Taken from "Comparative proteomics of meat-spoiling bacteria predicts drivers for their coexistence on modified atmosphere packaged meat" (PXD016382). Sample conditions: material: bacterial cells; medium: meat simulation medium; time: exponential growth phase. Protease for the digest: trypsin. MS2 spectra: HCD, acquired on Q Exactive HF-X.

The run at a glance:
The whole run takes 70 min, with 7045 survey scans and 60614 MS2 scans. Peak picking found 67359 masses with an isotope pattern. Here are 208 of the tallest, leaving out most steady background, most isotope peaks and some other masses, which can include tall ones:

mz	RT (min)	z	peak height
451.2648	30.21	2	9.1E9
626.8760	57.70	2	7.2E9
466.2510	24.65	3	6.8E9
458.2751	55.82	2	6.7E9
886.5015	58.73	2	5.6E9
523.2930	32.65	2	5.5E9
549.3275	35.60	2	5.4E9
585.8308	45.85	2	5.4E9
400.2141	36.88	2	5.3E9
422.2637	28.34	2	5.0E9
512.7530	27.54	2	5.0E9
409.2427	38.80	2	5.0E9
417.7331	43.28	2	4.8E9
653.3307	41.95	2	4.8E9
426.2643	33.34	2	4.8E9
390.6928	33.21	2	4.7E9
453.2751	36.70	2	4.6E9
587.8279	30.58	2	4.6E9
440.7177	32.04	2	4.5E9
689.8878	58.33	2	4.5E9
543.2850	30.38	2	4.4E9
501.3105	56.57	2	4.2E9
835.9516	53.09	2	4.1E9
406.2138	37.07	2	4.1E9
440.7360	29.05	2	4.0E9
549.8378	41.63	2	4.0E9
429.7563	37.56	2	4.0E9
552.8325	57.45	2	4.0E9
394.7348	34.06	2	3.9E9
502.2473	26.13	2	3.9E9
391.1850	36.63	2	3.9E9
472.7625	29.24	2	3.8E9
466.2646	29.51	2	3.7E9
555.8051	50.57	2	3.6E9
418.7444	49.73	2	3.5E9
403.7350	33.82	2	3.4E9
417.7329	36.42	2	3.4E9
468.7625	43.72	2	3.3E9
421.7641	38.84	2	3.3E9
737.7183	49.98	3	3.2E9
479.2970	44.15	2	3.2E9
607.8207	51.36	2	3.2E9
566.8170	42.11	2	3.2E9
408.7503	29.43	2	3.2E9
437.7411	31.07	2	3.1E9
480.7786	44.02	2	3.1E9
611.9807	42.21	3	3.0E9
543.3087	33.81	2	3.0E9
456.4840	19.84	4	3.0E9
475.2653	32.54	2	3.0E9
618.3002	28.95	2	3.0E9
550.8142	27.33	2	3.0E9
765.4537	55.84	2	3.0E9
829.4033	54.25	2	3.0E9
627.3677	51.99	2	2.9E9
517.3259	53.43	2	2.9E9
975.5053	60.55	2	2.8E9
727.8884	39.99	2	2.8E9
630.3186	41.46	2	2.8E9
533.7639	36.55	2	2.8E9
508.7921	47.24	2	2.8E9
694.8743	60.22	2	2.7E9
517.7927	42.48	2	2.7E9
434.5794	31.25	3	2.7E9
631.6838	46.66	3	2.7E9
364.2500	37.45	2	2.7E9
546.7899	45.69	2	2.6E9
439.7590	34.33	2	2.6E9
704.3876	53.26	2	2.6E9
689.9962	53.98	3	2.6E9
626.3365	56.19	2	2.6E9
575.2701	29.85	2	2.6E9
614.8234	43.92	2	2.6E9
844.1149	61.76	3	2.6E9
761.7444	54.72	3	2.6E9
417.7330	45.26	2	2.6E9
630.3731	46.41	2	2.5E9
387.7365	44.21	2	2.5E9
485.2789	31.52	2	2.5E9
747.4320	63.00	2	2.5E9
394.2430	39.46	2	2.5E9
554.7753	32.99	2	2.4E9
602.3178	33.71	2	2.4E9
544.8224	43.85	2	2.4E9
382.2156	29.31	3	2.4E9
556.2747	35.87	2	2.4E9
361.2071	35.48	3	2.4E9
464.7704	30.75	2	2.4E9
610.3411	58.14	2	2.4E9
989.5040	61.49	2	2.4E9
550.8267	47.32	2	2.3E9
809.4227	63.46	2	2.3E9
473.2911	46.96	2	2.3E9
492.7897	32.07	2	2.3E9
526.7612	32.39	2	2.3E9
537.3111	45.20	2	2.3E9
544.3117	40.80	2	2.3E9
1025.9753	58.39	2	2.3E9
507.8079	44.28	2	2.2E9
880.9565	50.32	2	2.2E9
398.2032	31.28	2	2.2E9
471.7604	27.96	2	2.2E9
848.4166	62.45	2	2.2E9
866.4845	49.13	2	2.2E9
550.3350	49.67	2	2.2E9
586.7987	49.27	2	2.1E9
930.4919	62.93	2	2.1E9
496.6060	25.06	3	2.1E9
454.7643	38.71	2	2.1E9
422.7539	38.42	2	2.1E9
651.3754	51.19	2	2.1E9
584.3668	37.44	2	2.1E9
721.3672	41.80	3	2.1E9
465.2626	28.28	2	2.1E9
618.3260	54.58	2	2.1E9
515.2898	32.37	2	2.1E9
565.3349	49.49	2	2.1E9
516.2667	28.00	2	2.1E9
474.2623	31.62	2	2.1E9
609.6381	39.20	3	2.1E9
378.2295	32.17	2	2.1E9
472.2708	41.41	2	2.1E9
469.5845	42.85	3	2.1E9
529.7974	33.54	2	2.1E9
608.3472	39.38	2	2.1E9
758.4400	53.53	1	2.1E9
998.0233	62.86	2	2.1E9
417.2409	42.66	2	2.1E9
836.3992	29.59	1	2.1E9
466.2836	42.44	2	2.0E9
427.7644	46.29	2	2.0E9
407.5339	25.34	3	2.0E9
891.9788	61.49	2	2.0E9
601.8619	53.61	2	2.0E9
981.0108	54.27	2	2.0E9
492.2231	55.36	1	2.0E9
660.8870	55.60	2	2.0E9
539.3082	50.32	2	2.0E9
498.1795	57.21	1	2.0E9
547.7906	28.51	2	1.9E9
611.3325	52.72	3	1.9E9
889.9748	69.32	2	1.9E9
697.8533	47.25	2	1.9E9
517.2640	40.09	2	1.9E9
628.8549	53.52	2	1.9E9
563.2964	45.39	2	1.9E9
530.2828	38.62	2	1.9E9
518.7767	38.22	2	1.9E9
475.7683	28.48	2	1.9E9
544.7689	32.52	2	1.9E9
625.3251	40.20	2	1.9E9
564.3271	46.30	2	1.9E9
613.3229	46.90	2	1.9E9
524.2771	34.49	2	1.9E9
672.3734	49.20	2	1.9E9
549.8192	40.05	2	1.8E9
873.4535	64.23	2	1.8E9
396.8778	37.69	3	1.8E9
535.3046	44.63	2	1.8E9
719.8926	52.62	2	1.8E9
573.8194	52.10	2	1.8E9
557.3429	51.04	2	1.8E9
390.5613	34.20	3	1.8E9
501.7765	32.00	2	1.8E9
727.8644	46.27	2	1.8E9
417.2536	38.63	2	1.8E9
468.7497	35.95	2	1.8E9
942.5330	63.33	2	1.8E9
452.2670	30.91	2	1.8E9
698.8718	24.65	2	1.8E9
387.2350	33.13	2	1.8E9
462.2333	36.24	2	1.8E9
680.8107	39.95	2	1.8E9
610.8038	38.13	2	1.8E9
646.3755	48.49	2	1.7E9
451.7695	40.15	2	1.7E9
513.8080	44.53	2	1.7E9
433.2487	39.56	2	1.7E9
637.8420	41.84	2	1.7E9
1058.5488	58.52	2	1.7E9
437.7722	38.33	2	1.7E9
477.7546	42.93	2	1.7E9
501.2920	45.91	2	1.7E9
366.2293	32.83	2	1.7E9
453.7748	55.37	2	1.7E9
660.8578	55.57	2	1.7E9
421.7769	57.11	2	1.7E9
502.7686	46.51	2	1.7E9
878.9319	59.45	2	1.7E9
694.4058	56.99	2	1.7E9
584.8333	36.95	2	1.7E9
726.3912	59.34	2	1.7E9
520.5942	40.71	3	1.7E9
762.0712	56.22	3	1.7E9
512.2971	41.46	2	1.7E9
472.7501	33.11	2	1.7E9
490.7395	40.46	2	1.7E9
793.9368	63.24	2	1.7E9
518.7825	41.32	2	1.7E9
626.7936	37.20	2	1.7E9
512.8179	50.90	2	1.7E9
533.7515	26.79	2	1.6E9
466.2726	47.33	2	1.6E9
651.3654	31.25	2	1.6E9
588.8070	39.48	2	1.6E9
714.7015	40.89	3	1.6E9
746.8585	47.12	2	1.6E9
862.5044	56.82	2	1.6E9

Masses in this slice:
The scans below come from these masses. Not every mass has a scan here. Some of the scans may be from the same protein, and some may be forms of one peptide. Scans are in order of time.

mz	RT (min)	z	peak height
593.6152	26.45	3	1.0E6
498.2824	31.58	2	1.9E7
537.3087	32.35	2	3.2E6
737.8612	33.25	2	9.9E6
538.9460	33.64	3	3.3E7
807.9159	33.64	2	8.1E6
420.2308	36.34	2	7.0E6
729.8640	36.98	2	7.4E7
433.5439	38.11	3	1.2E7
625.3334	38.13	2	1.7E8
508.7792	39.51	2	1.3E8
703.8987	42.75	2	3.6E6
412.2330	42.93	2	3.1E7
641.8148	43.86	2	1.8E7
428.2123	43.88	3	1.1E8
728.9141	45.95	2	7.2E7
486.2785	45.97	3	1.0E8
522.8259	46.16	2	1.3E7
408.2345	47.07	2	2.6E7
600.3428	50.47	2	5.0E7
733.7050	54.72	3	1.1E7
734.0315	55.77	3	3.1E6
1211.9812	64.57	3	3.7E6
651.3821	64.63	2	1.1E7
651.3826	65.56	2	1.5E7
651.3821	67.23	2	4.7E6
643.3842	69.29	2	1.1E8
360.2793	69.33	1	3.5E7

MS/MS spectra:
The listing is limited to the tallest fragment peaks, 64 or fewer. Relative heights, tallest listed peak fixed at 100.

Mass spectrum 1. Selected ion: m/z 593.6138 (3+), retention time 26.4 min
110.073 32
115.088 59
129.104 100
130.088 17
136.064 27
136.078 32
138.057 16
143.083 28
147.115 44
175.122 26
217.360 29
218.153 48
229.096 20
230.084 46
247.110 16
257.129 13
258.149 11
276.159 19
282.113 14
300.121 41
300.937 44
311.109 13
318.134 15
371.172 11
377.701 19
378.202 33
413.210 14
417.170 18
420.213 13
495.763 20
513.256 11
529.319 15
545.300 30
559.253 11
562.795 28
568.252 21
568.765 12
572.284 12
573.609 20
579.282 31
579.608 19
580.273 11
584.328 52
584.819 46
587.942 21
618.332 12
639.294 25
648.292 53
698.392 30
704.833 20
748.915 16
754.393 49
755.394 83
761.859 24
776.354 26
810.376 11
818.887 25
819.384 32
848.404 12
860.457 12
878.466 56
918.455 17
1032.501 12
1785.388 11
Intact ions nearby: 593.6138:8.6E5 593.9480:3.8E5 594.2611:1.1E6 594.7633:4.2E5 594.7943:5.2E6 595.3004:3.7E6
First choice: [Carbamyl]-VNNIHTSGHGGQEEEK, 0.90
Protein: Ribonuclease J (rnj, A0A9Q3SU87)
Ion assignments: 147.115 is y(1), 276.159 is y(2), 776.354 is y(7), 648.292 is y(12)²⁺, 704.833 is y(13)²⁺, 761.859 is y(14)²⁺, 818.887 is y(15)²⁺, 143.083 is b(1), 257.129 is b(2), 371.172 is b(3), 129.104 is y(1)-H2O, 130.088 is y(1)-NH3, 258.149 is y(2)-H2O, 639.294 is y(12)-H2O²⁺, 848.404 is b(8)-H2O, 115.088 is a(1), 587.942 is precursor-NH3³⁺, 110.073 is immonium H, 819.384 is y(15)²⁺+i

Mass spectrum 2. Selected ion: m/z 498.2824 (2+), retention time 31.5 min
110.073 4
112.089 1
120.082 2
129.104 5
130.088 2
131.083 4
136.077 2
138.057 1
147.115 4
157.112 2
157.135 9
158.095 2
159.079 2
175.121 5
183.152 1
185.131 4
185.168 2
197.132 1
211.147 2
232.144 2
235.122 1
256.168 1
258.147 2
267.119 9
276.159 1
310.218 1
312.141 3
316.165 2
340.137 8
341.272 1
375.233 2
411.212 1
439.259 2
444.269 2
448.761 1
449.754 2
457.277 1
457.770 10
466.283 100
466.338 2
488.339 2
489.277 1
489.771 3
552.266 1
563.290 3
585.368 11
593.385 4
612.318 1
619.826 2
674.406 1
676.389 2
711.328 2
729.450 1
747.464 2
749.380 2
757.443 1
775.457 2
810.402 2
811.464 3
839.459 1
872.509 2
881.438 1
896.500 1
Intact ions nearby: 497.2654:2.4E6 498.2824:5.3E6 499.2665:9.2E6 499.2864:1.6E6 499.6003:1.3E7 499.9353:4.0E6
First choice: unknown

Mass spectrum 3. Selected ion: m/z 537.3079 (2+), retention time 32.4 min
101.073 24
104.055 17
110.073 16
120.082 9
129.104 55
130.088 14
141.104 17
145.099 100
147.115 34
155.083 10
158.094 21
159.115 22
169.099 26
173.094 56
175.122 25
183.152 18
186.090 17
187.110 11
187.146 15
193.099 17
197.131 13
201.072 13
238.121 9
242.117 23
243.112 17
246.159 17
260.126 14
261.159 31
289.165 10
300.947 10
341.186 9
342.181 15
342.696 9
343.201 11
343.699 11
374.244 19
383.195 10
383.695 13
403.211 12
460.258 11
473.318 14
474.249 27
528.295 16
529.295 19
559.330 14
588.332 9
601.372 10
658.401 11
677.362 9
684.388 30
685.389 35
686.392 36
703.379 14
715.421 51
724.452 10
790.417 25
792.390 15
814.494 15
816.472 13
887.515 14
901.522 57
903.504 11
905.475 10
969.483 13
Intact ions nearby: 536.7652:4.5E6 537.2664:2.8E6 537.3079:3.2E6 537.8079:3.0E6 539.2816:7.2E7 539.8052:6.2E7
First choice: TASVNQVINK, 0.99
Protein: Ribonuclease J (rnj, A0A9Q3SU87)
Ion assignments: 147.115 is y(1), 261.159 is y(2), 374.244 is y(3), 473.318 is y(4), 601.372 is y(5), 715.421 is y(6), 814.494 is y(7), 901.522 is y(8), 173.094 is b(2), 260.126 is b(3), 129.104 is y(1)-H2O, 130.088 is y(1)-NH3, 155.083 is b(2)-H2O, 242.117 is b(3)-H2O, 341.186 is b(4)-H2O, 145.099 is a(2), 528.295 is precursor-H2O²⁺, 342.181 is int. VNQ, 101.073 is immonium Q

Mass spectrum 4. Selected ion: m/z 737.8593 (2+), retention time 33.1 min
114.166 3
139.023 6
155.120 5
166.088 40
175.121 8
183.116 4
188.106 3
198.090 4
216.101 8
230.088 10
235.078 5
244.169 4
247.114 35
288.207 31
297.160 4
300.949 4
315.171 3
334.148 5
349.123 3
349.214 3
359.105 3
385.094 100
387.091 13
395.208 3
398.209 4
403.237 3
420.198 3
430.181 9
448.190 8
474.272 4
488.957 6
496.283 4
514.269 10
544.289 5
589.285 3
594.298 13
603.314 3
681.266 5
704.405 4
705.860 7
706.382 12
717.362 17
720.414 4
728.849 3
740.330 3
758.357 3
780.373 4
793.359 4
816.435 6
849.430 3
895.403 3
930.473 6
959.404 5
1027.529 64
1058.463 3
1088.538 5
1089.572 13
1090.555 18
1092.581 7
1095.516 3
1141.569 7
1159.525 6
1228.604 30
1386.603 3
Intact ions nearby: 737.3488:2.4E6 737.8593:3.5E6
First choice: VM[Oxidation]SNPNVNEADIR, 0.99
Protein: Ribonuclease J (rnj, A0A9Q3SU87)
Ion assignments: 175.121 is y(1), 288.207 is y(2), 403.237 is y(3), 474.272 is y(4), 603.314 is y(5), 717.362 is y(6), 816.435 is y(7), 930.473 is y(8), 1027.529 is y(9), 514.269 is y(9)²⁺, 1141.569 is y(10), 1228.604 is y(11), 247.114 is b(2), 334.148 is b(3), 448.190 is b(4), 758.357 is b(7), 183.116 is b(2)-CH4SO, 430.181 is b(4)-H2O, 420.198 is a(4), 705.860 is precursor-CH4SO²⁺, 728.849 is precursor-H2O²⁺, 235.078 is int. M[Oxidation]S, 349.123 is int. M[Oxidation]SN

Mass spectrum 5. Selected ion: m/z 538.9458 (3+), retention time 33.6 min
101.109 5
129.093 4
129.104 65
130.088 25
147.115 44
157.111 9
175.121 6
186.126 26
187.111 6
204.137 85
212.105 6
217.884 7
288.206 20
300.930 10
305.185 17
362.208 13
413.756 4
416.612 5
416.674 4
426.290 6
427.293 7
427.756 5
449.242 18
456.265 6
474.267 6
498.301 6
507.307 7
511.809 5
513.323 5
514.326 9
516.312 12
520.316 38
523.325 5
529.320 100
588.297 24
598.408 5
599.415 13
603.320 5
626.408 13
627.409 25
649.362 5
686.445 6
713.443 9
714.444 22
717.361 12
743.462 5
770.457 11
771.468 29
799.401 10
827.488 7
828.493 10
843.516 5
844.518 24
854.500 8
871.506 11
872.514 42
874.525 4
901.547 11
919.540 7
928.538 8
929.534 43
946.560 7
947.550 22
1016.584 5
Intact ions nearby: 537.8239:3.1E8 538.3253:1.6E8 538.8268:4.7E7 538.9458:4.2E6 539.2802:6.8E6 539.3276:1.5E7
Compared with scan 4, the neutral mass is about 140.11 Da heavier. The peaks in common include scan 4's y(1), y(2), y(4), y(5) and y(6). Shifted by that mass: scan 4's b(4) to 588.297 (b(5) here).
First choice: RVMSNPNVNEADIR, 0.90
Protein: Ribonuclease J (rnj, A0A9Q3SU87)
Ion assignments: 175.121 is y(1), 288.206 is y(2), 474.267 is y(4), 603.320 is y(5), 717.361 is y(6), 588.297 is b(5), 799.401 is b(7), 157.111 is y(1)-H2O, 456.265 is y(4)-H2O
Probable co-eluting peptide: RLGVSLSGTGK (2+, m/z 537.82): 147.115 is y(1), 204.137 is y(2), 305.185 is y(3), 362.208 is y(4), 426.290 is b(4), 449.242 is y(5), 513.323 is b(5), 626.408 is b(6), 649.362 is y(7), 770.457 is b(8), 871.506 is b(9), 928.538 is b(10)

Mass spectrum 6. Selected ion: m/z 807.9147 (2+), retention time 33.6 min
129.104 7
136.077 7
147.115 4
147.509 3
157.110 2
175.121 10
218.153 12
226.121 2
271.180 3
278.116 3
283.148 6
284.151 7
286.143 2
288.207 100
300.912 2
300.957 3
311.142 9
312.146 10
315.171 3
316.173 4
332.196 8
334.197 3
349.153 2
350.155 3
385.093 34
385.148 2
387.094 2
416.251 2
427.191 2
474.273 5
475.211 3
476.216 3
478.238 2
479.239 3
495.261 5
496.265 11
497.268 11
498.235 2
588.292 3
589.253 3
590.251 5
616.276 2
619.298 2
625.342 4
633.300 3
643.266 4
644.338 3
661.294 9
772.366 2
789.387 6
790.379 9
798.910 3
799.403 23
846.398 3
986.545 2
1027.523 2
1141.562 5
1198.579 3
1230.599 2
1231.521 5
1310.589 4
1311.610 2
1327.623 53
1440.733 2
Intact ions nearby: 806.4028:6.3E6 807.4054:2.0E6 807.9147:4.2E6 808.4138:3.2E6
Same neutral mass as scan 5, in a different charge state and at about the same time. Recurring here: scan 5's b(5), b(7), y(1), y(2) and y(4).
First choice: RVMSNPNVNEADIR, 0.90
Protein: Ribonuclease J (rnj, A0A9Q3SU87)
Ion assignments: 175.121 is y(1), 288.207 is y(2), 474.273 is y(4), 1027.523 is y(9), 588.292 is b(5), 799.403 is b(7), 1141.562 is b(10), 1327.623 is b(12), 1440.733 is b(13), 157.110 is y(1)-H2O, 271.180 is y(2)-NH3, 1310.589 is b(12)-NH3, 798.910 is precursor-H2O²⁺

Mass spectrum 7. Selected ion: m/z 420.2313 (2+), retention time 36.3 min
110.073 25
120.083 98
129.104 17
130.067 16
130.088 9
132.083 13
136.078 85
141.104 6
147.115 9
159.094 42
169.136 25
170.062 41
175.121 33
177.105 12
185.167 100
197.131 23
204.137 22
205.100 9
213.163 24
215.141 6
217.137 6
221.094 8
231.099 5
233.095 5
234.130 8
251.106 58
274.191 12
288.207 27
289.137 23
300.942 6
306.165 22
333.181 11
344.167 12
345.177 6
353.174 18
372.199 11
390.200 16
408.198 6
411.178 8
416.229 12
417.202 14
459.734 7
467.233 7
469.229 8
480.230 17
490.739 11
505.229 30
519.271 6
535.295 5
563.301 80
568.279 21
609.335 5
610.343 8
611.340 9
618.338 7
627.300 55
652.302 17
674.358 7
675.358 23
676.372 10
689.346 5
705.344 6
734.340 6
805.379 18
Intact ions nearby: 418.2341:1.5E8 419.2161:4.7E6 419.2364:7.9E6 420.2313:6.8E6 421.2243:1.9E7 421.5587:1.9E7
First choice: VIFGTM[Oxidation]R, 0.85
Protein: Ribonuclease J (rnj, A0A9Q3SU87)
Ion assignments: 175.121 is y(1), 480.230 is y(4), 627.300 is y(5), 213.163 is b(2), 185.167 is a(2), 120.083 is immonium F

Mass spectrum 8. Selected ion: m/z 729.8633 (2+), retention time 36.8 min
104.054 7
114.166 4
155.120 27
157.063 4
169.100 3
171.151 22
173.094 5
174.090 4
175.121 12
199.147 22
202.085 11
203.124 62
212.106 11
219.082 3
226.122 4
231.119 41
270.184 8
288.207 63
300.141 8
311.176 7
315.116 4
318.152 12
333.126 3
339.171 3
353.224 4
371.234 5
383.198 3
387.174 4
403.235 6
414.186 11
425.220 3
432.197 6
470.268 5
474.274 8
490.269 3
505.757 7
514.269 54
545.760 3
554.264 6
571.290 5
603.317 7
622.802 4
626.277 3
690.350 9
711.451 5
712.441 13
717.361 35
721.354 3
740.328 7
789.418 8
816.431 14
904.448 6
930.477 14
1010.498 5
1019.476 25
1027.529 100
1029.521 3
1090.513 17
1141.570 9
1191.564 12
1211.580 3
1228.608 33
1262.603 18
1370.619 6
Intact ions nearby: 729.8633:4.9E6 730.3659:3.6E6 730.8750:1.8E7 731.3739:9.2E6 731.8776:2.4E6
Relative to scan 4, the neutral mass is about 15.99 Da lighter. Recurring here: that scan's y(5), y(6), y(7), y(8), y(9), y(9)²⁺, y(10) and y(11). Shifted by that mass: scan 4's b(2) to 231.119, b(3) to 318.152, b(4) to 432.197.
First choice: VMSNPNVNEADIR, 0.99
Protein: Ribonuclease J (rnj, A0A9Q3SU87)
Ion assignments: 175.121 is y(1), 288.207 is y(2), 403.235 is y(3), 474.274 is y(4), 603.317 is y(5), 717.361 is y(6), 816.431 is y(7), 930.477 is y(8), 1027.529 is y(9), 514.269 is y(9)²⁺, 1141.570 is y(10), 571.290 is y(10)²⁺, 1228.608 is y(11), 231.119 is b(2), 318.152 is b(3), 432.197 is b(4), 1010.498 is y(9)-NH3, 505.757 is y(9)-NH3²⁺, 1211.580 is y(11)-NH3, 300.141 is b(3)-H2O, 414.186 is b(4)-H2O, 203.124 is a(2), 721.354 is precursor-NH3²⁺, 174.090 is int. SN-CO, 202.085 is int. SN, 212.106 is int. NP, 219.082 is int. MS, 311.176 is int. PNV, 315.116 is int. MSN-H2O, 333.126 is int. MSN, 425.220 is int. NPNV, 554.264 is int. PNVNE, 104.054 is immonium M

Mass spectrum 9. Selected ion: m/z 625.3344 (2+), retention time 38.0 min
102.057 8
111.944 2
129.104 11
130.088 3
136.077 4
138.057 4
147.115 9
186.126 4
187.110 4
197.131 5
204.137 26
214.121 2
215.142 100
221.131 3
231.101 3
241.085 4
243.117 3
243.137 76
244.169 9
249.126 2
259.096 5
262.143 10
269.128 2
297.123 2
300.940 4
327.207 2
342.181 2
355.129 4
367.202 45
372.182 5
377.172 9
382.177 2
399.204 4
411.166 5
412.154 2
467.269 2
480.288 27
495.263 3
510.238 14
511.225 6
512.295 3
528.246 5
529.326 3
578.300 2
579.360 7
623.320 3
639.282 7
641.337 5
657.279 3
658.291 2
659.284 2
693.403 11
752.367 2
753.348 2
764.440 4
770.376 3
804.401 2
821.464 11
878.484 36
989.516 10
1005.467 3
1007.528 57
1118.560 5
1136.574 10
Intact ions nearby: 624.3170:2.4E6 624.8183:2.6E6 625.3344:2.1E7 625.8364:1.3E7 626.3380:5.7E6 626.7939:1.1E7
First choice: LEEGGANVIYGK, 0.99
Protein: Ribonuclease J (rnj, A0A9Q3SU87)
Ion assignments: 147.115 is y(1), 204.137 is y(2), 367.202 is y(3), 480.288 is y(4), 579.360 is y(5), 693.403 is y(6), 764.440 is y(7), 821.464 is y(8), 878.484 is y(9), 1007.528 is y(10), 1136.574 is y(11), 243.137 is b(2), 372.182 is b(3), 770.376 is b(8), 129.104 is y(1)-H2O, 130.088 is y(1)-NH3, 186.126 is y(2)-H2O, 187.110 is y(2)-NH3, 989.516 is y(10)-H2O, 495.263 is y(10)-H2O²⁺, 1118.560 is y(11)-H2O, 752.367 is b(8)-H2O, 753.348 is b(8)-NH3, 215.142 is a(2), 214.121 is int. NV, 231.101 is int. EE-CO, 241.085 is int. EE-H2O, 259.096 is int. EE, 327.207 is int. NVI, 342.181 is int. GANV, 102.057 is immonium E, 136.077 is immonium Y

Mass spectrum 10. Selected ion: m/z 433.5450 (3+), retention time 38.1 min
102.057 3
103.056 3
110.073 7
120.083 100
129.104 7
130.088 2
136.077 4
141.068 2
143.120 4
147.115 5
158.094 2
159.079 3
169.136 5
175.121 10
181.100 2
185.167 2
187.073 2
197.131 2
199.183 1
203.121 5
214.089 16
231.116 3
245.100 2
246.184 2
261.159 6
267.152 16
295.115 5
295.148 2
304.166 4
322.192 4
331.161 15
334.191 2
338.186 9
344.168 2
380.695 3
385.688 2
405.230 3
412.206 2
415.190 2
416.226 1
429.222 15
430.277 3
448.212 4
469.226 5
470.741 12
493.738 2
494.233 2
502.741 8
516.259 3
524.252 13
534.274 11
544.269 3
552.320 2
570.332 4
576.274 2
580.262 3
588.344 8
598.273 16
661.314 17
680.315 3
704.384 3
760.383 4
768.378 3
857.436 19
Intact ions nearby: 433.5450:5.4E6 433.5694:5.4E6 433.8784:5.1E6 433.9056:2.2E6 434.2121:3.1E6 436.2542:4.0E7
First choice: FFM[Oxidation]PVHGEYR, 0.99
Protein: Ribonuclease J (rnj, A0A9Q3SU87)
Ion assignments: 175.121 is y(1), 338.186 is y(2), 524.252 is y(4), 661.314 is y(5), 331.161 is y(5)²⁺, 760.383 is y(6), 380.695 is y(6)²⁺, 857.436 is y(7), 429.222 is y(7)²⁺, 502.741 is y(8)²⁺, 576.274 is y(9)²⁺, 295.148 is b(2), 158.094 is y(1)-NH3, 470.741 is y(8)-CH4SO²⁺, 493.738 is y(8)-H2O²⁺, 494.233 is y(8)-NH3²⁺, 267.152 is a(2), 159.079 is int. GE-CO, 169.136 is int. PV-CO, 187.073 is int. GE, 197.131 is int. PV, 245.100 is int. M[Oxidation]P, 295.115 is int. FM[Oxidation], 334.191 is int. PVH, 344.168 is int. M[Oxidation]PV, 102.057 is immonium E, 110.073 is immonium H, 120.083 is immonium F, 136.077 is immonium Y

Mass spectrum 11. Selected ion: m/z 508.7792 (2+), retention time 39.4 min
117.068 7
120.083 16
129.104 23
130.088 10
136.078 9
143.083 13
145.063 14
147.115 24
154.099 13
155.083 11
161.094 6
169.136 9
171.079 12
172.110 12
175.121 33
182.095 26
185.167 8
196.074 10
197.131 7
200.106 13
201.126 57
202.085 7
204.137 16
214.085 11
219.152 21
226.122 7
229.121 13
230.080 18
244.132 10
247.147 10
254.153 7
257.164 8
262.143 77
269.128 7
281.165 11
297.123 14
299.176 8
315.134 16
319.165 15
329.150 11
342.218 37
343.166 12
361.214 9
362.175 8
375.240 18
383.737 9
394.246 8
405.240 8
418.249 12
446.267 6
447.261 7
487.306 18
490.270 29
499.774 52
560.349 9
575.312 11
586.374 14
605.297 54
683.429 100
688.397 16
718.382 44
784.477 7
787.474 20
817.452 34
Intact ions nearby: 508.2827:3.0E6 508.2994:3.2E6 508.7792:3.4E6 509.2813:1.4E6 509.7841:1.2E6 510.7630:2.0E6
First choice: QAVIDDLSR, 0.99
Protein: Ribonuclease J (rnj, A0A9Q3SU87)
Ion assignments: 175.121 is y(1), 375.240 is y(3), 490.270 is y(4), 605.297 is y(5), 718.382 is y(6), 817.452 is y(7), 200.106 is b(2), 299.176 is b(3), 182.095 is b(2)-H2O, 281.165 is b(3)-H2O, 394.246 is b(4)-H2O, 172.110 is a(2), 499.774 is precursor-H2O²⁺

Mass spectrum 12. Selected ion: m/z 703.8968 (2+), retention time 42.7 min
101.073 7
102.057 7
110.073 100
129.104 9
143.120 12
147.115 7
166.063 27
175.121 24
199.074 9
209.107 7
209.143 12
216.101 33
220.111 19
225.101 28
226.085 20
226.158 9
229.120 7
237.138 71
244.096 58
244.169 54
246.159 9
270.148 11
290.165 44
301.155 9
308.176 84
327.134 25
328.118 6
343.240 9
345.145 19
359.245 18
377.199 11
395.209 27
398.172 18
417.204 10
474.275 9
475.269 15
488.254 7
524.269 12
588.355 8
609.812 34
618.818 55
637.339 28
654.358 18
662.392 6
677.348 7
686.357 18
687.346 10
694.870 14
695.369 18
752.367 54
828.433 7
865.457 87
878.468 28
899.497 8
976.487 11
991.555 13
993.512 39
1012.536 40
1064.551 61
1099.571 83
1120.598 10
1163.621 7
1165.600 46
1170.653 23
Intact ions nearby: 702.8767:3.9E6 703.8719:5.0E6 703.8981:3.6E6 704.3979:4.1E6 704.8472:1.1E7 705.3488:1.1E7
First choice: VHASLAQELDVPK, 0.99
Protein: Ribonuclease J (rnj, A0A9Q3SU87)
Ion assignments: 147.115 is y(1), 244.169 is y(2), 343.240 is y(3), 899.497 is y(8), 1170.653 is y(11), 654.358 is y(12)²⁺, 237.138 is b(2), 308.176 is b(3), 395.209 is b(4), 475.269 is b(9)²⁺, 1064.551 is b(10), 1163.621 is b(11), 129.104 is y(1)-H2O, 226.158 is y(2)-H2O, 377.199 is b(4)-H2O, 524.269 is b(10)-NH3²⁺, 209.143 is a(2), 101.073 is immonium Q, 102.057 is immonium E, 110.073 is immonium H
Probable co-eluting peptide: TSVEISETTTLAR (2+, m/z 704.38): 175.121 is y(1), 246.159 is y(2), 359.245 is y(3), 417.204 is b(4), 662.392 is y(6), 878.468 is y(8), 991.555 is y(9), 1120.598 is y(10)

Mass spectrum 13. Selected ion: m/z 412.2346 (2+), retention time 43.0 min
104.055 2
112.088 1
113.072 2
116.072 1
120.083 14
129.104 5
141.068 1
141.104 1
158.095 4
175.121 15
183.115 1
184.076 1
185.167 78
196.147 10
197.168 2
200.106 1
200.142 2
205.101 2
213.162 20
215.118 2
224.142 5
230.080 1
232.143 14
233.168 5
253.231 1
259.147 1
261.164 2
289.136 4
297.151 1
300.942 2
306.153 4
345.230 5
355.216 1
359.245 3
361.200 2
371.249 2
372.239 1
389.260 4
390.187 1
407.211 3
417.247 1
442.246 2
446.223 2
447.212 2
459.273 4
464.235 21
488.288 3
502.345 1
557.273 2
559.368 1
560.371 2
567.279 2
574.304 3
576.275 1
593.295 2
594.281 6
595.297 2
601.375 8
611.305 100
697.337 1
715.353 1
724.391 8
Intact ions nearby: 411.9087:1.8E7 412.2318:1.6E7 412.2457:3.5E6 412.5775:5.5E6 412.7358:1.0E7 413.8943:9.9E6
Against scan 7, this peptide measures about 15.99 Da lighter. The peaks in common include that scan's b(2) and y(1). Shifted by that mass: that scan's y(4) to 464.235, y(5) to 611.305.
First choice: VIFGTMR, 0.98
Protein: Ribonuclease J (rnj, A0A9Q3SU87)
Ion assignments: 175.121 is y(1), 407.211 is y(3), 464.235 is y(4), 611.305 is y(5), 306.153 is y(5)²⁺, 724.391 is y(6), 213.162 is b(2), 158.095 is y(1)-NH3, 289.136 is y(2)-NH3, 390.187 is y(3)-NH3, 446.223 is y(4)-H2O, 447.212 is y(4)-NH3, 593.295 is y(5)-H2O, 594.281 is y(5)-NH3, 297.151 is y(5)-H2O²⁺, 185.167 is a(2), 205.101 is int. FG, 233.168 is int. IF-CO, 261.164 is int. IF, 104.055 is immonium M, 112.088 is immonium R-NH3, 120.083 is immonium F
Probable co-eluting peptide: KFILGTDNIGR (3+, m/z 411.91): 232.143 is y(2), 345.230 is y(3), 389.260 is b(3), 459.273 is y(4), 502.345 is b(4), 559.368 is b(5), 574.304 is y(5)

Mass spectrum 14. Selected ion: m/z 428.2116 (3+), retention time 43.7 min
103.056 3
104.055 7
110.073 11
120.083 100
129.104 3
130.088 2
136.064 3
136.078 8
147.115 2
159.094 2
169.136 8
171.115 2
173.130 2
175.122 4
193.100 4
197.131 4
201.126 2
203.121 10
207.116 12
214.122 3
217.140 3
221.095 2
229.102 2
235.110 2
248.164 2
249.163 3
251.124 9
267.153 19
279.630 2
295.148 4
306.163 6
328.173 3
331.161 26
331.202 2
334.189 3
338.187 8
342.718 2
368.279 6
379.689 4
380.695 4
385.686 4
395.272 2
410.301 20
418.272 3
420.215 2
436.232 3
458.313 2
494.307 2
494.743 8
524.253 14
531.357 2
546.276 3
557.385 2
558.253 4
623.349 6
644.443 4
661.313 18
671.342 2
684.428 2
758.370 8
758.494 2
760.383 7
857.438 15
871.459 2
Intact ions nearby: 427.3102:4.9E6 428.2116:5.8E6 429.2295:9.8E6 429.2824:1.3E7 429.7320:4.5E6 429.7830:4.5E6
Against scan 10, this peptide measures about 16.00 Da lighter. Recurring here: scan 10's y(1), y(2), y(4), y(5), y(5)²⁺, y(6), y(6)²⁺ and y(7). Moved by the same mass, divided by the ion's charge: scan 10's y(8)²⁺ to 494.743.
First choice: FFMPVHGEYR, 0.99
Protein: Ribonuclease J (rnj, A0A9Q3SU87)
Ion assignments: 175.122 is y(1), 338.187 is y(2), 524.253 is y(4), 661.313 is y(5), 331.161 is y(5)²⁺, 760.383 is y(6), 380.695 is y(6)²⁺, 857.438 is y(7), 494.743 is y(8)²⁺, 295.148 is b(2), 420.215 is y(7)-H2O²⁺, 267.153 is a(2), 169.136 is int. PV-CO, 197.131 is int. PV, 229.102 is int. MP, 328.173 is int. MPV, 334.189 is int. PVH, 104.055 is immonium M, 110.073 is immonium H, 120.083 is immonium F, 136.078 is immonium Y

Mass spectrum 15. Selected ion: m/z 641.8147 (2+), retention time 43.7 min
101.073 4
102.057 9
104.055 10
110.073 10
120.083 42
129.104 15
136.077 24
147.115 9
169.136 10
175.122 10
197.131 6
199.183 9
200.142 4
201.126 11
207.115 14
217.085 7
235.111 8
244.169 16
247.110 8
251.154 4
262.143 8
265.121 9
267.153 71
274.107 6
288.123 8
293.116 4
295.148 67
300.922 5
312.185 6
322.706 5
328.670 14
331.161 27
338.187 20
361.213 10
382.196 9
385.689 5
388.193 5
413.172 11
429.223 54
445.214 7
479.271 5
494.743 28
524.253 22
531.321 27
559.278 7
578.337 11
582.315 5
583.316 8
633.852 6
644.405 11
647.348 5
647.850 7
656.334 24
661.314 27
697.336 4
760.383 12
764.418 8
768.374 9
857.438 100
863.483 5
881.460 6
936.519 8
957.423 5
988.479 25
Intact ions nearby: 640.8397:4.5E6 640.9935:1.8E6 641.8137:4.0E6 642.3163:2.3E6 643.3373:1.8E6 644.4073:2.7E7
Same neutral mass as scan 14, at another charge and at about the same time. Shared peaks include scan 14's y(1), y(2), y(4), y(5), y(5)²⁺, y(6), y(7) and y(8)²⁺.
First choice: FFMPVHGEYR, 0.99
Protein: Ribonuclease J (rnj, A0A9Q3SU87)
Ion assignments: 175.122 is y(1), 338.187 is y(2), 524.253 is y(4), 661.314 is y(5), 331.161 is y(5)²⁺, 760.383 is y(6), 857.438 is y(7), 429.223 is y(7)²⁺, 988.479 is y(8), 494.743 is y(8)²⁺, 295.148 is b(2), 559.278 is y(9)-H2O²⁺, 267.153 is a(2), 169.136 is int. PV-CO, 197.131 is int. PV, 265.121 is int. EY-CO, 293.116 is int. EY, 102.057 is immonium E, 104.055 is immonium M, 110.073 is immonium H, 120.083 is immonium F, 136.077 is immonium Y

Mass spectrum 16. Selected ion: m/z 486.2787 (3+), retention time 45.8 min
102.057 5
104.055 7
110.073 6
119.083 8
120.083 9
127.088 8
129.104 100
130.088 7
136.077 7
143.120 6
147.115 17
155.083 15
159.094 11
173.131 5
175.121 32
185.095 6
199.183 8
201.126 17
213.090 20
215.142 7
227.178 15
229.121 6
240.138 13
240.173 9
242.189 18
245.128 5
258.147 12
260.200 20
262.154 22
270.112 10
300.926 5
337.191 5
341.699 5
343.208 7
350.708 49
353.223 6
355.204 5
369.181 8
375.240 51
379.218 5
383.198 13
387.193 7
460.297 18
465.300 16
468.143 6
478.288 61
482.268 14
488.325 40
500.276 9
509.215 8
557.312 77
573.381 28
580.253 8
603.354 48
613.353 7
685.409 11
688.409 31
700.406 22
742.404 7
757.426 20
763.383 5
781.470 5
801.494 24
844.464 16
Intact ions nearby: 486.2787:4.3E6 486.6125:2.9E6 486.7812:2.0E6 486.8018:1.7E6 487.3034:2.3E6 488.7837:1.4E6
First choice: EKEILSGPDILSR, 0.99
Protein: Ribonuclease J (rnj, A0A9Q3SU87)
Ion assignments: 175.121 is y(1), 262.154 is y(2), 375.240 is y(3), 488.325 is y(4), 603.354 is y(5), 700.406 is y(6), 350.708 is y(6)²⁺, 757.426 is y(7), 379.218 is y(7)²⁺, 844.464 is y(8), 258.147 is b(2), 387.193 is b(3), 500.276 is b(4), 245.128 is y(2)-NH3, 341.699 is y(6)-H2O²⁺, 240.138 is b(2)-H2O, 369.181 is b(3)-H2O, 185.095 is b(3)-H2O²⁺, 482.268 is b(4)-H2O, 102.057 is a(1), 270.112 is int. GPD, 355.204 is int. LSGP, 383.198 is int. GPDI

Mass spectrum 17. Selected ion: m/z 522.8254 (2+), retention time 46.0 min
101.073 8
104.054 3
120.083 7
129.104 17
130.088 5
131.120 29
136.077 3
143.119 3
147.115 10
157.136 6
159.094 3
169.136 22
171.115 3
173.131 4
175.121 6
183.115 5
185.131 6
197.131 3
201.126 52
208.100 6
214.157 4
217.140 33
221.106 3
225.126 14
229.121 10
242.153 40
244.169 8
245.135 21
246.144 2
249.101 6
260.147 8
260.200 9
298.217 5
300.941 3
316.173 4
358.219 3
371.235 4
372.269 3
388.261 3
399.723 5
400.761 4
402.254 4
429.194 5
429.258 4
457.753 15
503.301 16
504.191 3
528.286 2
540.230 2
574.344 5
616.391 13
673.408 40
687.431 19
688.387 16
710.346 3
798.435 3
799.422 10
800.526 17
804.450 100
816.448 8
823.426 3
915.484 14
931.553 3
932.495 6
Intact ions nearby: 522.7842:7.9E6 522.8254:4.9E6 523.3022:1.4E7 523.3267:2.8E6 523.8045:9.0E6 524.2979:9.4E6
First choice: LMIALMKPK, 0.99
Protein: Ribonuclease J (rnj, A0A9Q3SU87)
Ion assignments: 147.115 is y(1), 244.169 is y(2), 372.269 is y(3), 503.301 is y(4), 616.391 is y(5), 687.431 is y(6), 800.526 is y(7), 400.761 is y(7)²⁺, 931.553 is y(8), 245.135 is b(2), 358.219 is b(3), 429.258 is b(4), 129.104 is y(1)-H2O, 130.088 is y(1)-NH3, 217.140 is a(2), 298.217 is int. IAL, 316.173 is int. MIA, 104.054 is immonium M

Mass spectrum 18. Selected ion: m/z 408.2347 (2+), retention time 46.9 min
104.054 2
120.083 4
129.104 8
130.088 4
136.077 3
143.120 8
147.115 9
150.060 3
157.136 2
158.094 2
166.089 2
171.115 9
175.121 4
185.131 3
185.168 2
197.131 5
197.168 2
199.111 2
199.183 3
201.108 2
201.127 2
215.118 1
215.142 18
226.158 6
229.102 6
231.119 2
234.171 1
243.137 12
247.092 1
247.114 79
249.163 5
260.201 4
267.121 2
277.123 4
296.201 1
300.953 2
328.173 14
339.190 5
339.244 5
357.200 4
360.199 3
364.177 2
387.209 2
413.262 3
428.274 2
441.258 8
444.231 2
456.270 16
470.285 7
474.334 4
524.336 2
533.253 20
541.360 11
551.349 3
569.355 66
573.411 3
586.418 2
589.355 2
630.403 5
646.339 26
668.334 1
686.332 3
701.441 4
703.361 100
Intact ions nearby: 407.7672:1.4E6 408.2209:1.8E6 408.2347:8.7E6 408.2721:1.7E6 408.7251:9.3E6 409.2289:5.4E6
First choice: KPMVLPM, 0.95
Protein: Ribonuclease J (rnj, A0A9Q3SU87)
Ion assignments: 150.060 is y(1), 247.114 is y(2), 360.199 is y(3), 226.158 is b(2), 357.200 is b(3), 456.270 is b(4), 569.355 is b(5), 229.102 is y(2)-H2O, 441.258 is y(4)-H2O, 339.190 is b(3)-H2O, 551.349 is b(5)-H2O, 428.274 is a(4), 541.360 is a(5), 328.173 is int. PMV, 104.054 is immonium M

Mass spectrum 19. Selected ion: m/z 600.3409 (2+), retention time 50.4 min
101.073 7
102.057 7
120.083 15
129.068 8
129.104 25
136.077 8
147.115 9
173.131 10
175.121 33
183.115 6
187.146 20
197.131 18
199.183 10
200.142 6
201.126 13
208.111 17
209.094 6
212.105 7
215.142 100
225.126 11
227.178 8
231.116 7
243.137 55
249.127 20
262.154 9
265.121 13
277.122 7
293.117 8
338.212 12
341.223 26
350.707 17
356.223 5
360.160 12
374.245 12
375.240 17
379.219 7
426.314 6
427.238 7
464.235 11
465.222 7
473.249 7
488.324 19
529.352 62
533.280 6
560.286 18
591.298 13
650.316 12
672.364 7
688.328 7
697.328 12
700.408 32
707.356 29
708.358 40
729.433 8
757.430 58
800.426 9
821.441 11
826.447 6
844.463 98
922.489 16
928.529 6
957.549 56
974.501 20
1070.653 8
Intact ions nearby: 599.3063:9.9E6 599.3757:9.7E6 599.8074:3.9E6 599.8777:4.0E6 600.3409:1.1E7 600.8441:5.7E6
Compared with scan 16, the neutral mass is about 257.15 Da lighter. Shared peaks include scan 16's y(2), y(3), y(4), y(6), y(6)²⁺, y(7), y(7)²⁺ and y(8). Moved by the same mass: scan 16's b(4) to 243.137 (b(2) here).
First choice: EILSGPDILSR, 0.99
Protein: Ribonuclease J (rnj, A0A9Q3SU87)
Ion assignments: 175.121 is y(1), 262.154 is y(2), 375.240 is y(3), 488.324 is y(4), 700.408 is y(6), 350.707 is y(6)²⁺, 757.430 is y(7), 379.219 is y(7)²⁺, 844.463 is y(8), 957.549 is y(9), 243.137 is b(2), 356.223 is b(3), 826.447 is y(8)-H2O, 225.126 is b(2)-H2O, 338.212 is b(3)-H2O, 102.057 is a(1), 215.142 is a(2), 173.131 is int. LS-CO, 183.115 is int. LS-H2O, 199.183 is int. IL-CO, 201.126 is int. LS, 227.178 is int. IL

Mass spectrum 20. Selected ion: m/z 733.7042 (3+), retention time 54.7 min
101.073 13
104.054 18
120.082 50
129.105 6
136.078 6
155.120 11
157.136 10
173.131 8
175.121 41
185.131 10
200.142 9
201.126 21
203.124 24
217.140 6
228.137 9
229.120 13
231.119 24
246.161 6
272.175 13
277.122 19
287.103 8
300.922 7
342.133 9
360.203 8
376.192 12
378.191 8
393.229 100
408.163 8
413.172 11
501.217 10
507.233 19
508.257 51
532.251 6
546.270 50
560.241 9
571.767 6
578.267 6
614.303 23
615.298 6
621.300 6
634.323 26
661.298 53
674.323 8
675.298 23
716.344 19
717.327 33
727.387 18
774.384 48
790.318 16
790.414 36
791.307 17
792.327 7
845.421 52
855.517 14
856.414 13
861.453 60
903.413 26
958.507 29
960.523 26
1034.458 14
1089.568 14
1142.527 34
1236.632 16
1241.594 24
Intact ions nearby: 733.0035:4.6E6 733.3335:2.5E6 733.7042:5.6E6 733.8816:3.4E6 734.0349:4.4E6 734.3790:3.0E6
First choice: DHTFILENGDVLALDGENAR, 0.99
Protein: Ribonuclease J (rnj, A0A9Q3SU87)
Ion assignments: 175.121 is y(1), 246.161 is y(2), 360.203 is y(3), 546.270 is y(5), 661.298 is y(6), 774.384 is y(7), 845.421 is y(8), 958.507 is y(9), 501.217 is b(4), 614.303 is b(5), 727.387 is b(6), 1142.527 is b(10), 571.767 is b(10)²⁺, 1241.594 is b(11), 621.300 is b(11)²⁺, 287.103 is int. NGD, 120.082 is immonium F
Probable co-eluting peptide: VMFEVAGVSEATAR (2+, m/z 733.88): 231.119 is b(2), 378.191 is b(3), 507.233 is b(4), 634.323 is y(6), 790.414 is y(8), 861.453 is y(9), 960.523 is y(10), 1089.568 is y(11), 1236.632 is y(12)

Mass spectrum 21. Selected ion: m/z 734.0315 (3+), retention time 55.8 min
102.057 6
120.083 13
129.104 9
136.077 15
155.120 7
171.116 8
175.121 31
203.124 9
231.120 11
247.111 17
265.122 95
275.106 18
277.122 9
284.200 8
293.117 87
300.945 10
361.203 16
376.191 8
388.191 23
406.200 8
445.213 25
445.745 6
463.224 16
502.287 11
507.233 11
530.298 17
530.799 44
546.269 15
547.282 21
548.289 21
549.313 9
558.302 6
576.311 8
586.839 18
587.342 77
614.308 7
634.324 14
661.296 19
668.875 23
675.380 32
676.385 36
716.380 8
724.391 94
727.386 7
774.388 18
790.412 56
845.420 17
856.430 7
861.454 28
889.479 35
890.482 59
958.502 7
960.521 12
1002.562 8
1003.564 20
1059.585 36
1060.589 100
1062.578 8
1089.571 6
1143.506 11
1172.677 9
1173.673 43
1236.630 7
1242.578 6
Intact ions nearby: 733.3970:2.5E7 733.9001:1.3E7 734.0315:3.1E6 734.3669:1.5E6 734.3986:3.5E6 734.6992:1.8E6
Relative to scan 20, this peptide measures about 0.98 Da heavier. Shared peaks include that scan's b(6), y(1), y(5), y(6), y(7), y(8) and y(9). Shifted by that mass: that scan's b(10) to 1143.506, b(11) to 1242.578.
First choice: DHTFILEN[Deamidated]GDVLALDGENAR, 0.85
Protein: Ribonuclease J (rnj, A0A9Q3SU87)
Ion assignments: 175.121 is y(1), 546.269 is y(5), 661.296 is y(6), 774.388 is y(7), 845.420 is y(8), 958.502 is y(9), 727.386 is b(6), 856.430 is b(7), 1143.506 is b(10), 1242.578 is b(11), 265.122 is y(5)-NH3²⁺, 102.057 is immonium E, 120.083 is immonium F

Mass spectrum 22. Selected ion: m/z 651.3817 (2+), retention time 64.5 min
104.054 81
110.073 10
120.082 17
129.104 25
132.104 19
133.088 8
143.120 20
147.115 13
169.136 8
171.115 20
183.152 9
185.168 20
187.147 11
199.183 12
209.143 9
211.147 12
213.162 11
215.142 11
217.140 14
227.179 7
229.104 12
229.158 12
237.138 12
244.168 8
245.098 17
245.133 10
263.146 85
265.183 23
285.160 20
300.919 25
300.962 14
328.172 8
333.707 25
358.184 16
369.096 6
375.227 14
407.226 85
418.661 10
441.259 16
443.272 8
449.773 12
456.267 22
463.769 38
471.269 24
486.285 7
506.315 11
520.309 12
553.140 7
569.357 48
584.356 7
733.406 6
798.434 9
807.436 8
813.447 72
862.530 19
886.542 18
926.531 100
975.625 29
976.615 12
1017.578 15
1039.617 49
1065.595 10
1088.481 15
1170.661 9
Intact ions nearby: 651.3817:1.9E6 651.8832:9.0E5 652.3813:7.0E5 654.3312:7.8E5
Against scan 18, the neutral mass is about 486.29 Da heavier. Shared peaks include scan 18's b(4) and b(5). Shifted by that mass: that scan's y(2) to 733.406 (y(6) here).
First choice: KPMVLPM[Oxidation]LIMI, 0.99
Protein: Ribonuclease J (rnj, A0A9Q3SU87)
Ion assignments: 132.104 is y(1), 263.146 is y(2), 733.406 is y(6), 456.267 is b(4), 569.357 is b(5), 333.707 is b(6)²⁺, 813.447 is b(7), 407.226 is b(7)²⁺, 926.531 is b(8), 463.769 is b(8)²⁺, 1039.617 is b(9), 520.309 is b(9)²⁺, 1170.661 is b(10), 245.133 is y(2)-H2O, 862.530 is b(8)-CH4SO, 183.152 is int. LP-CO, 185.168 is int. VL-CO, 199.183 is int. LI-CO, 211.147 is int. LP, 213.162 is int. VL, 227.179 is int. LI, 229.104 is int. PM, 245.098 is int. PM[Oxidation], 328.172 is int. PMV, 358.184 is int. LPM[Oxidation], 441.259 is int. PMVL, 471.269 is int. LPM[Oxidation]L, 104.054 is immonium M

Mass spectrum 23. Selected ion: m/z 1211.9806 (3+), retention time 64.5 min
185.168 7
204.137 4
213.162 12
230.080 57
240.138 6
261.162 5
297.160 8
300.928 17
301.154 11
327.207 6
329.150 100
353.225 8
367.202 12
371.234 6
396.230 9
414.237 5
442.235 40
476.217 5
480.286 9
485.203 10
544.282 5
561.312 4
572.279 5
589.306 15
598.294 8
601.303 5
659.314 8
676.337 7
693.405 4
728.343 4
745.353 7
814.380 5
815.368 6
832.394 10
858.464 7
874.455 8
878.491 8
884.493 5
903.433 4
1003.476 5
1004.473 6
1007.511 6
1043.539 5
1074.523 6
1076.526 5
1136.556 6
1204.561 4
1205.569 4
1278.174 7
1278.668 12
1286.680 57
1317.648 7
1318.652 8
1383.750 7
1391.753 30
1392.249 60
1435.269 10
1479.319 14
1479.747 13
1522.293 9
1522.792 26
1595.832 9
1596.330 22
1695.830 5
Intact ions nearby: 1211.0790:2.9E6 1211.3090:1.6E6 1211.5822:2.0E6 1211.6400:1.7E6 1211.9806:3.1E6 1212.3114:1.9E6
First choice: DNVIFSSSPIPGNTASVNQVINKLEEGGANVIYGK isolated at M+2, 0.90
Protein: Ribonuclease J (rnj, A0A9Q3SU87)
Ion assignments: 204.137 is y(2), 367.202 is y(3), 480.286 is y(4), 693.405 is y(6), 878.491 is y(9), 1007.511 is y(10), 1136.556 is y(11), 1286.680 is y(25)²⁺, 1391.753 is y(27)²⁺, 1435.269 is y(28)²⁺, 1522.293 is y(30)²⁺, 1595.832 is y(31)²⁺, 230.080 is b(2), 329.150 is b(3), 442.235 is b(4), 589.306 is b(5), 676.337 is b(6), 1278.174 is y(25)-NH3²⁺, 572.279 is b(5)-NH3, 659.314 is b(6)-NH3, 745.353 is b(7)-H2O, 832.394 is b(8)-H2O, 301.154 is a(3), 414.237 is a(4), 561.312 is a(5), 185.168 is int. VI-CO, 213.162 is int. VI, 261.162 is int. IF, 327.207 is int. NVI, 353.225 is int. KLE-H2O, 371.234 is int. KLE, 1278.668 is y(25)-NH3²⁺+i, 1392.249 is y(27)²⁺+i, 1522.792 is y(30)²⁺+i, 1596.330 is y(31)²⁺+i

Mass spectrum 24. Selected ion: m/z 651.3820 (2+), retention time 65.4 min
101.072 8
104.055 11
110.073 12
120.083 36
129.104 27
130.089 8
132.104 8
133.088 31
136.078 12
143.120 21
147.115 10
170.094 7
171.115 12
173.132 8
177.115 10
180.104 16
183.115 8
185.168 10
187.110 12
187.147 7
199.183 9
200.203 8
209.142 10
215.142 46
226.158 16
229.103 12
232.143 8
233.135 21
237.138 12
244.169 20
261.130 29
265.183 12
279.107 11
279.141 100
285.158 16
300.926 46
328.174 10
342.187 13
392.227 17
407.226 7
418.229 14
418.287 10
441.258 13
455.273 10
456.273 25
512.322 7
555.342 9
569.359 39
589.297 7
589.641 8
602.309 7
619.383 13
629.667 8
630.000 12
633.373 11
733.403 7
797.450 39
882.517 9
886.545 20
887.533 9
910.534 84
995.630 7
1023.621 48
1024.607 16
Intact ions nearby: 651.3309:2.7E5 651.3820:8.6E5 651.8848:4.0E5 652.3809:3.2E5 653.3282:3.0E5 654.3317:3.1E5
The same precursor as scan 22. A modification may sit on another residue here, which would move the fragments between the two sites. The peaks in common include scan 22's b(4), b(5), y(1) and y(6).
First choice: KPMVLPMLIM[Oxidation]I, 0.99
Protein: Ribonuclease J (rnj, A0A9Q3SU87)
Ion assignments: 132.104 is y(1), 279.141 is y(2), 392.227 is y(3), 733.403 is y(6), 226.158 is b(2), 456.273 is b(4), 569.359 is b(5), 797.450 is b(7), 910.534 is b(8), 1023.621 is b(9), 512.322 is b(9)²⁺, 215.142 is y(2)-CH4SO, 261.130 is y(2)-H2O, 995.630 is a(9), 619.383 is precursor-CH4SO²⁺, 328.174 is int. PMV, 342.187 is int. LPM, 441.258 is int. PMVL, 455.273 is int. LPML, 602.309 is int. PMLIM[Oxidation], 104.055 is immonium M

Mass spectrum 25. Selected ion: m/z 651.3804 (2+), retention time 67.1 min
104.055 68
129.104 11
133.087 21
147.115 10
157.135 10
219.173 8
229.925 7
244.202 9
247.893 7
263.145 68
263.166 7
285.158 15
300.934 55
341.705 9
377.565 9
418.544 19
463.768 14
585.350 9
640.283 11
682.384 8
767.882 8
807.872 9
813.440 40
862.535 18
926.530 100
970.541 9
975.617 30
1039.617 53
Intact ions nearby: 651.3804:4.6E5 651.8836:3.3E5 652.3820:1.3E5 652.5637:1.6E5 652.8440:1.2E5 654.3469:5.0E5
The same precursor as scan 22, but 3 min later. A modification may sit on another residue here, which would move the fragments between the two sites. Recurring here: that scan's b(7), b(8), b(8)²⁺, b(9) and y(2).
First choice: KPM[Oxidation]VLPMLIMI, 0.95
Protein: Ribonuclease J (rnj, A0A9Q3SU87)
Ion assignments: 263.145 is y(2), 585.350 is b(5), 341.705 is b(6)²⁺, 813.440 is b(7), 926.530 is b(8), 463.768 is b(8)²⁺, 1039.617 is b(9), 862.535 is b(8)-CH4SO, 975.617 is b(9)-CH4SO, 104.055 is immonium M

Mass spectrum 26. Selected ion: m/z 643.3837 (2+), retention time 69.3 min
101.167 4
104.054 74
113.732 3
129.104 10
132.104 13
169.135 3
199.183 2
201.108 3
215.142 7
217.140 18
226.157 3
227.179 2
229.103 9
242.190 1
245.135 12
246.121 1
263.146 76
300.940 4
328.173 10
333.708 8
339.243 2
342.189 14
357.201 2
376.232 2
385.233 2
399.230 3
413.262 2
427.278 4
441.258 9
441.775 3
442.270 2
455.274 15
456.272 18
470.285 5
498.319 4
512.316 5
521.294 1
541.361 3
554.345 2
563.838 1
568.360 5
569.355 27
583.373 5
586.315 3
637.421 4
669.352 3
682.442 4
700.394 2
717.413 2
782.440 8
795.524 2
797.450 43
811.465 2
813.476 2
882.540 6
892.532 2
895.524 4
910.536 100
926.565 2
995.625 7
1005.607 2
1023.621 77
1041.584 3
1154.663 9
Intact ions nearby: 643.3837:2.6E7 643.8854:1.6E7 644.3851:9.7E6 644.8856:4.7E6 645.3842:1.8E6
Compared with scan 25, the neutral mass is about 15.99 Da lighter. The peaks in common include scan 25's y(2). Shifted by that mass, divided by the ion's charge: that scan's b(5) to 569.355, b(6)²⁺ to 333.708, b(7) to 797.450, b(8) to 910.536, b(9) to 1023.621.
First choice: KPMVLPMLIMI, 0.99
Protein: Ribonuclease J (rnj, A0A9Q3SU87)
Ion assignments: 132.104 is y(1), 263.146 is y(2), 376.232 is y(3), 717.413 is y(6), 226.157 is b(2), 357.201 is b(3), 456.272 is b(4), 569.355 is b(5), 333.708 is b(6)²⁺, 797.450 is b(7), 399.230 is b(7)²⁺, 910.536 is b(8), 1023.621 is b(9), 512.316 is b(9)²⁺, 1154.663 is b(10), 245.135 is y(2)-H2O, 892.532 is b(8)-H2O, 1005.607 is b(9)-H2O, 541.361 is a(5), 882.540 is a(8), 995.625 is a(9), 199.183 is int. LI-CO, 201.108 is int. PM-CO, 227.179 is int. LI, 229.103 is int. PM, 328.173 is int. PMV, 342.189 is int. LPM, 441.258 is int. PMVL, 455.274 is int. LPML, 586.315 is int. PMLIM, 669.352 is int. PMVLPM, 104.054 is immonium M

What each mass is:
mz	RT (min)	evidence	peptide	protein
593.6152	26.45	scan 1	[Carbamyl]-VNNIHTSGHGGQEEEK	rnj
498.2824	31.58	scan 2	unknown	-
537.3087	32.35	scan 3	TASVNQVINK	rnj
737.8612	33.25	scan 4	VM[Oxidation]SNPNVNEADIR	rnj
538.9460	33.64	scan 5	RVMSNPNVNEADIR	rnj
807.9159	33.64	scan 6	RVMSNPNVNEADIR	rnj
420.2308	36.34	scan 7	VIFGTM[Oxidation]R	rnj
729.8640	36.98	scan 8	VMSNPNVNEADIR	rnj
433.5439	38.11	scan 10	FFM[Oxidation]PVHGEYR	rnj
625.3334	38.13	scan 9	LEEGGANVIYGK	rnj
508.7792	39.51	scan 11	QAVIDDLSR	rnj
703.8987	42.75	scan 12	VHASLAQELDVPK	rnj
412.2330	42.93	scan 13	VIFGTMR	rnj
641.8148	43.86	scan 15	FFMPVHGEYR	rnj
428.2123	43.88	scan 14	FFMPVHGEYR	rnj
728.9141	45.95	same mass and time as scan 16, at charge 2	EKEILSGPDILSR	rnj
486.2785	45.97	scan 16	EKEILSGPDILSR	rnj
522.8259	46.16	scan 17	LMIALMKPK	rnj
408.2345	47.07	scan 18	KPMVLPM	rnj
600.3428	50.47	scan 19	EILSGPDILSR	rnj
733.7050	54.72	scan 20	DHTFILENGDVLALDGENAR	rnj
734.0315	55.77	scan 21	DHTFILEN[Deamidated]GDVLALDGENAR	rnj
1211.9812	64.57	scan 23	DNVIFSSSPIPGNTASVNQVINKLEEGGANVIYGK isolated at M+2	rnj
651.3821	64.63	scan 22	KPMVLPM[Oxidation]LIMI	rnj
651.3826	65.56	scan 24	KPMVLPMLIM[Oxidation]I	rnj
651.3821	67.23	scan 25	KPM[Oxidation]VLPMLIMI	rnj
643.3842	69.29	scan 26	KPMVLPMLIMI	rnj
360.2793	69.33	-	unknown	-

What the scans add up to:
- Scans 1, 3, 4, 5, 6, 7, 8, 9, 10, 11, 12, 13, 14, 15, 16, 17, 18, 19, 20, 21, 22, 23, 24, 25 and 26: 16 peptides of Ribonuclease J (rnj, A0A9Q3SU87). These scans cover residues 330-399, 403-435, 482-494, 512-541 and 550-560 of its 560 residues.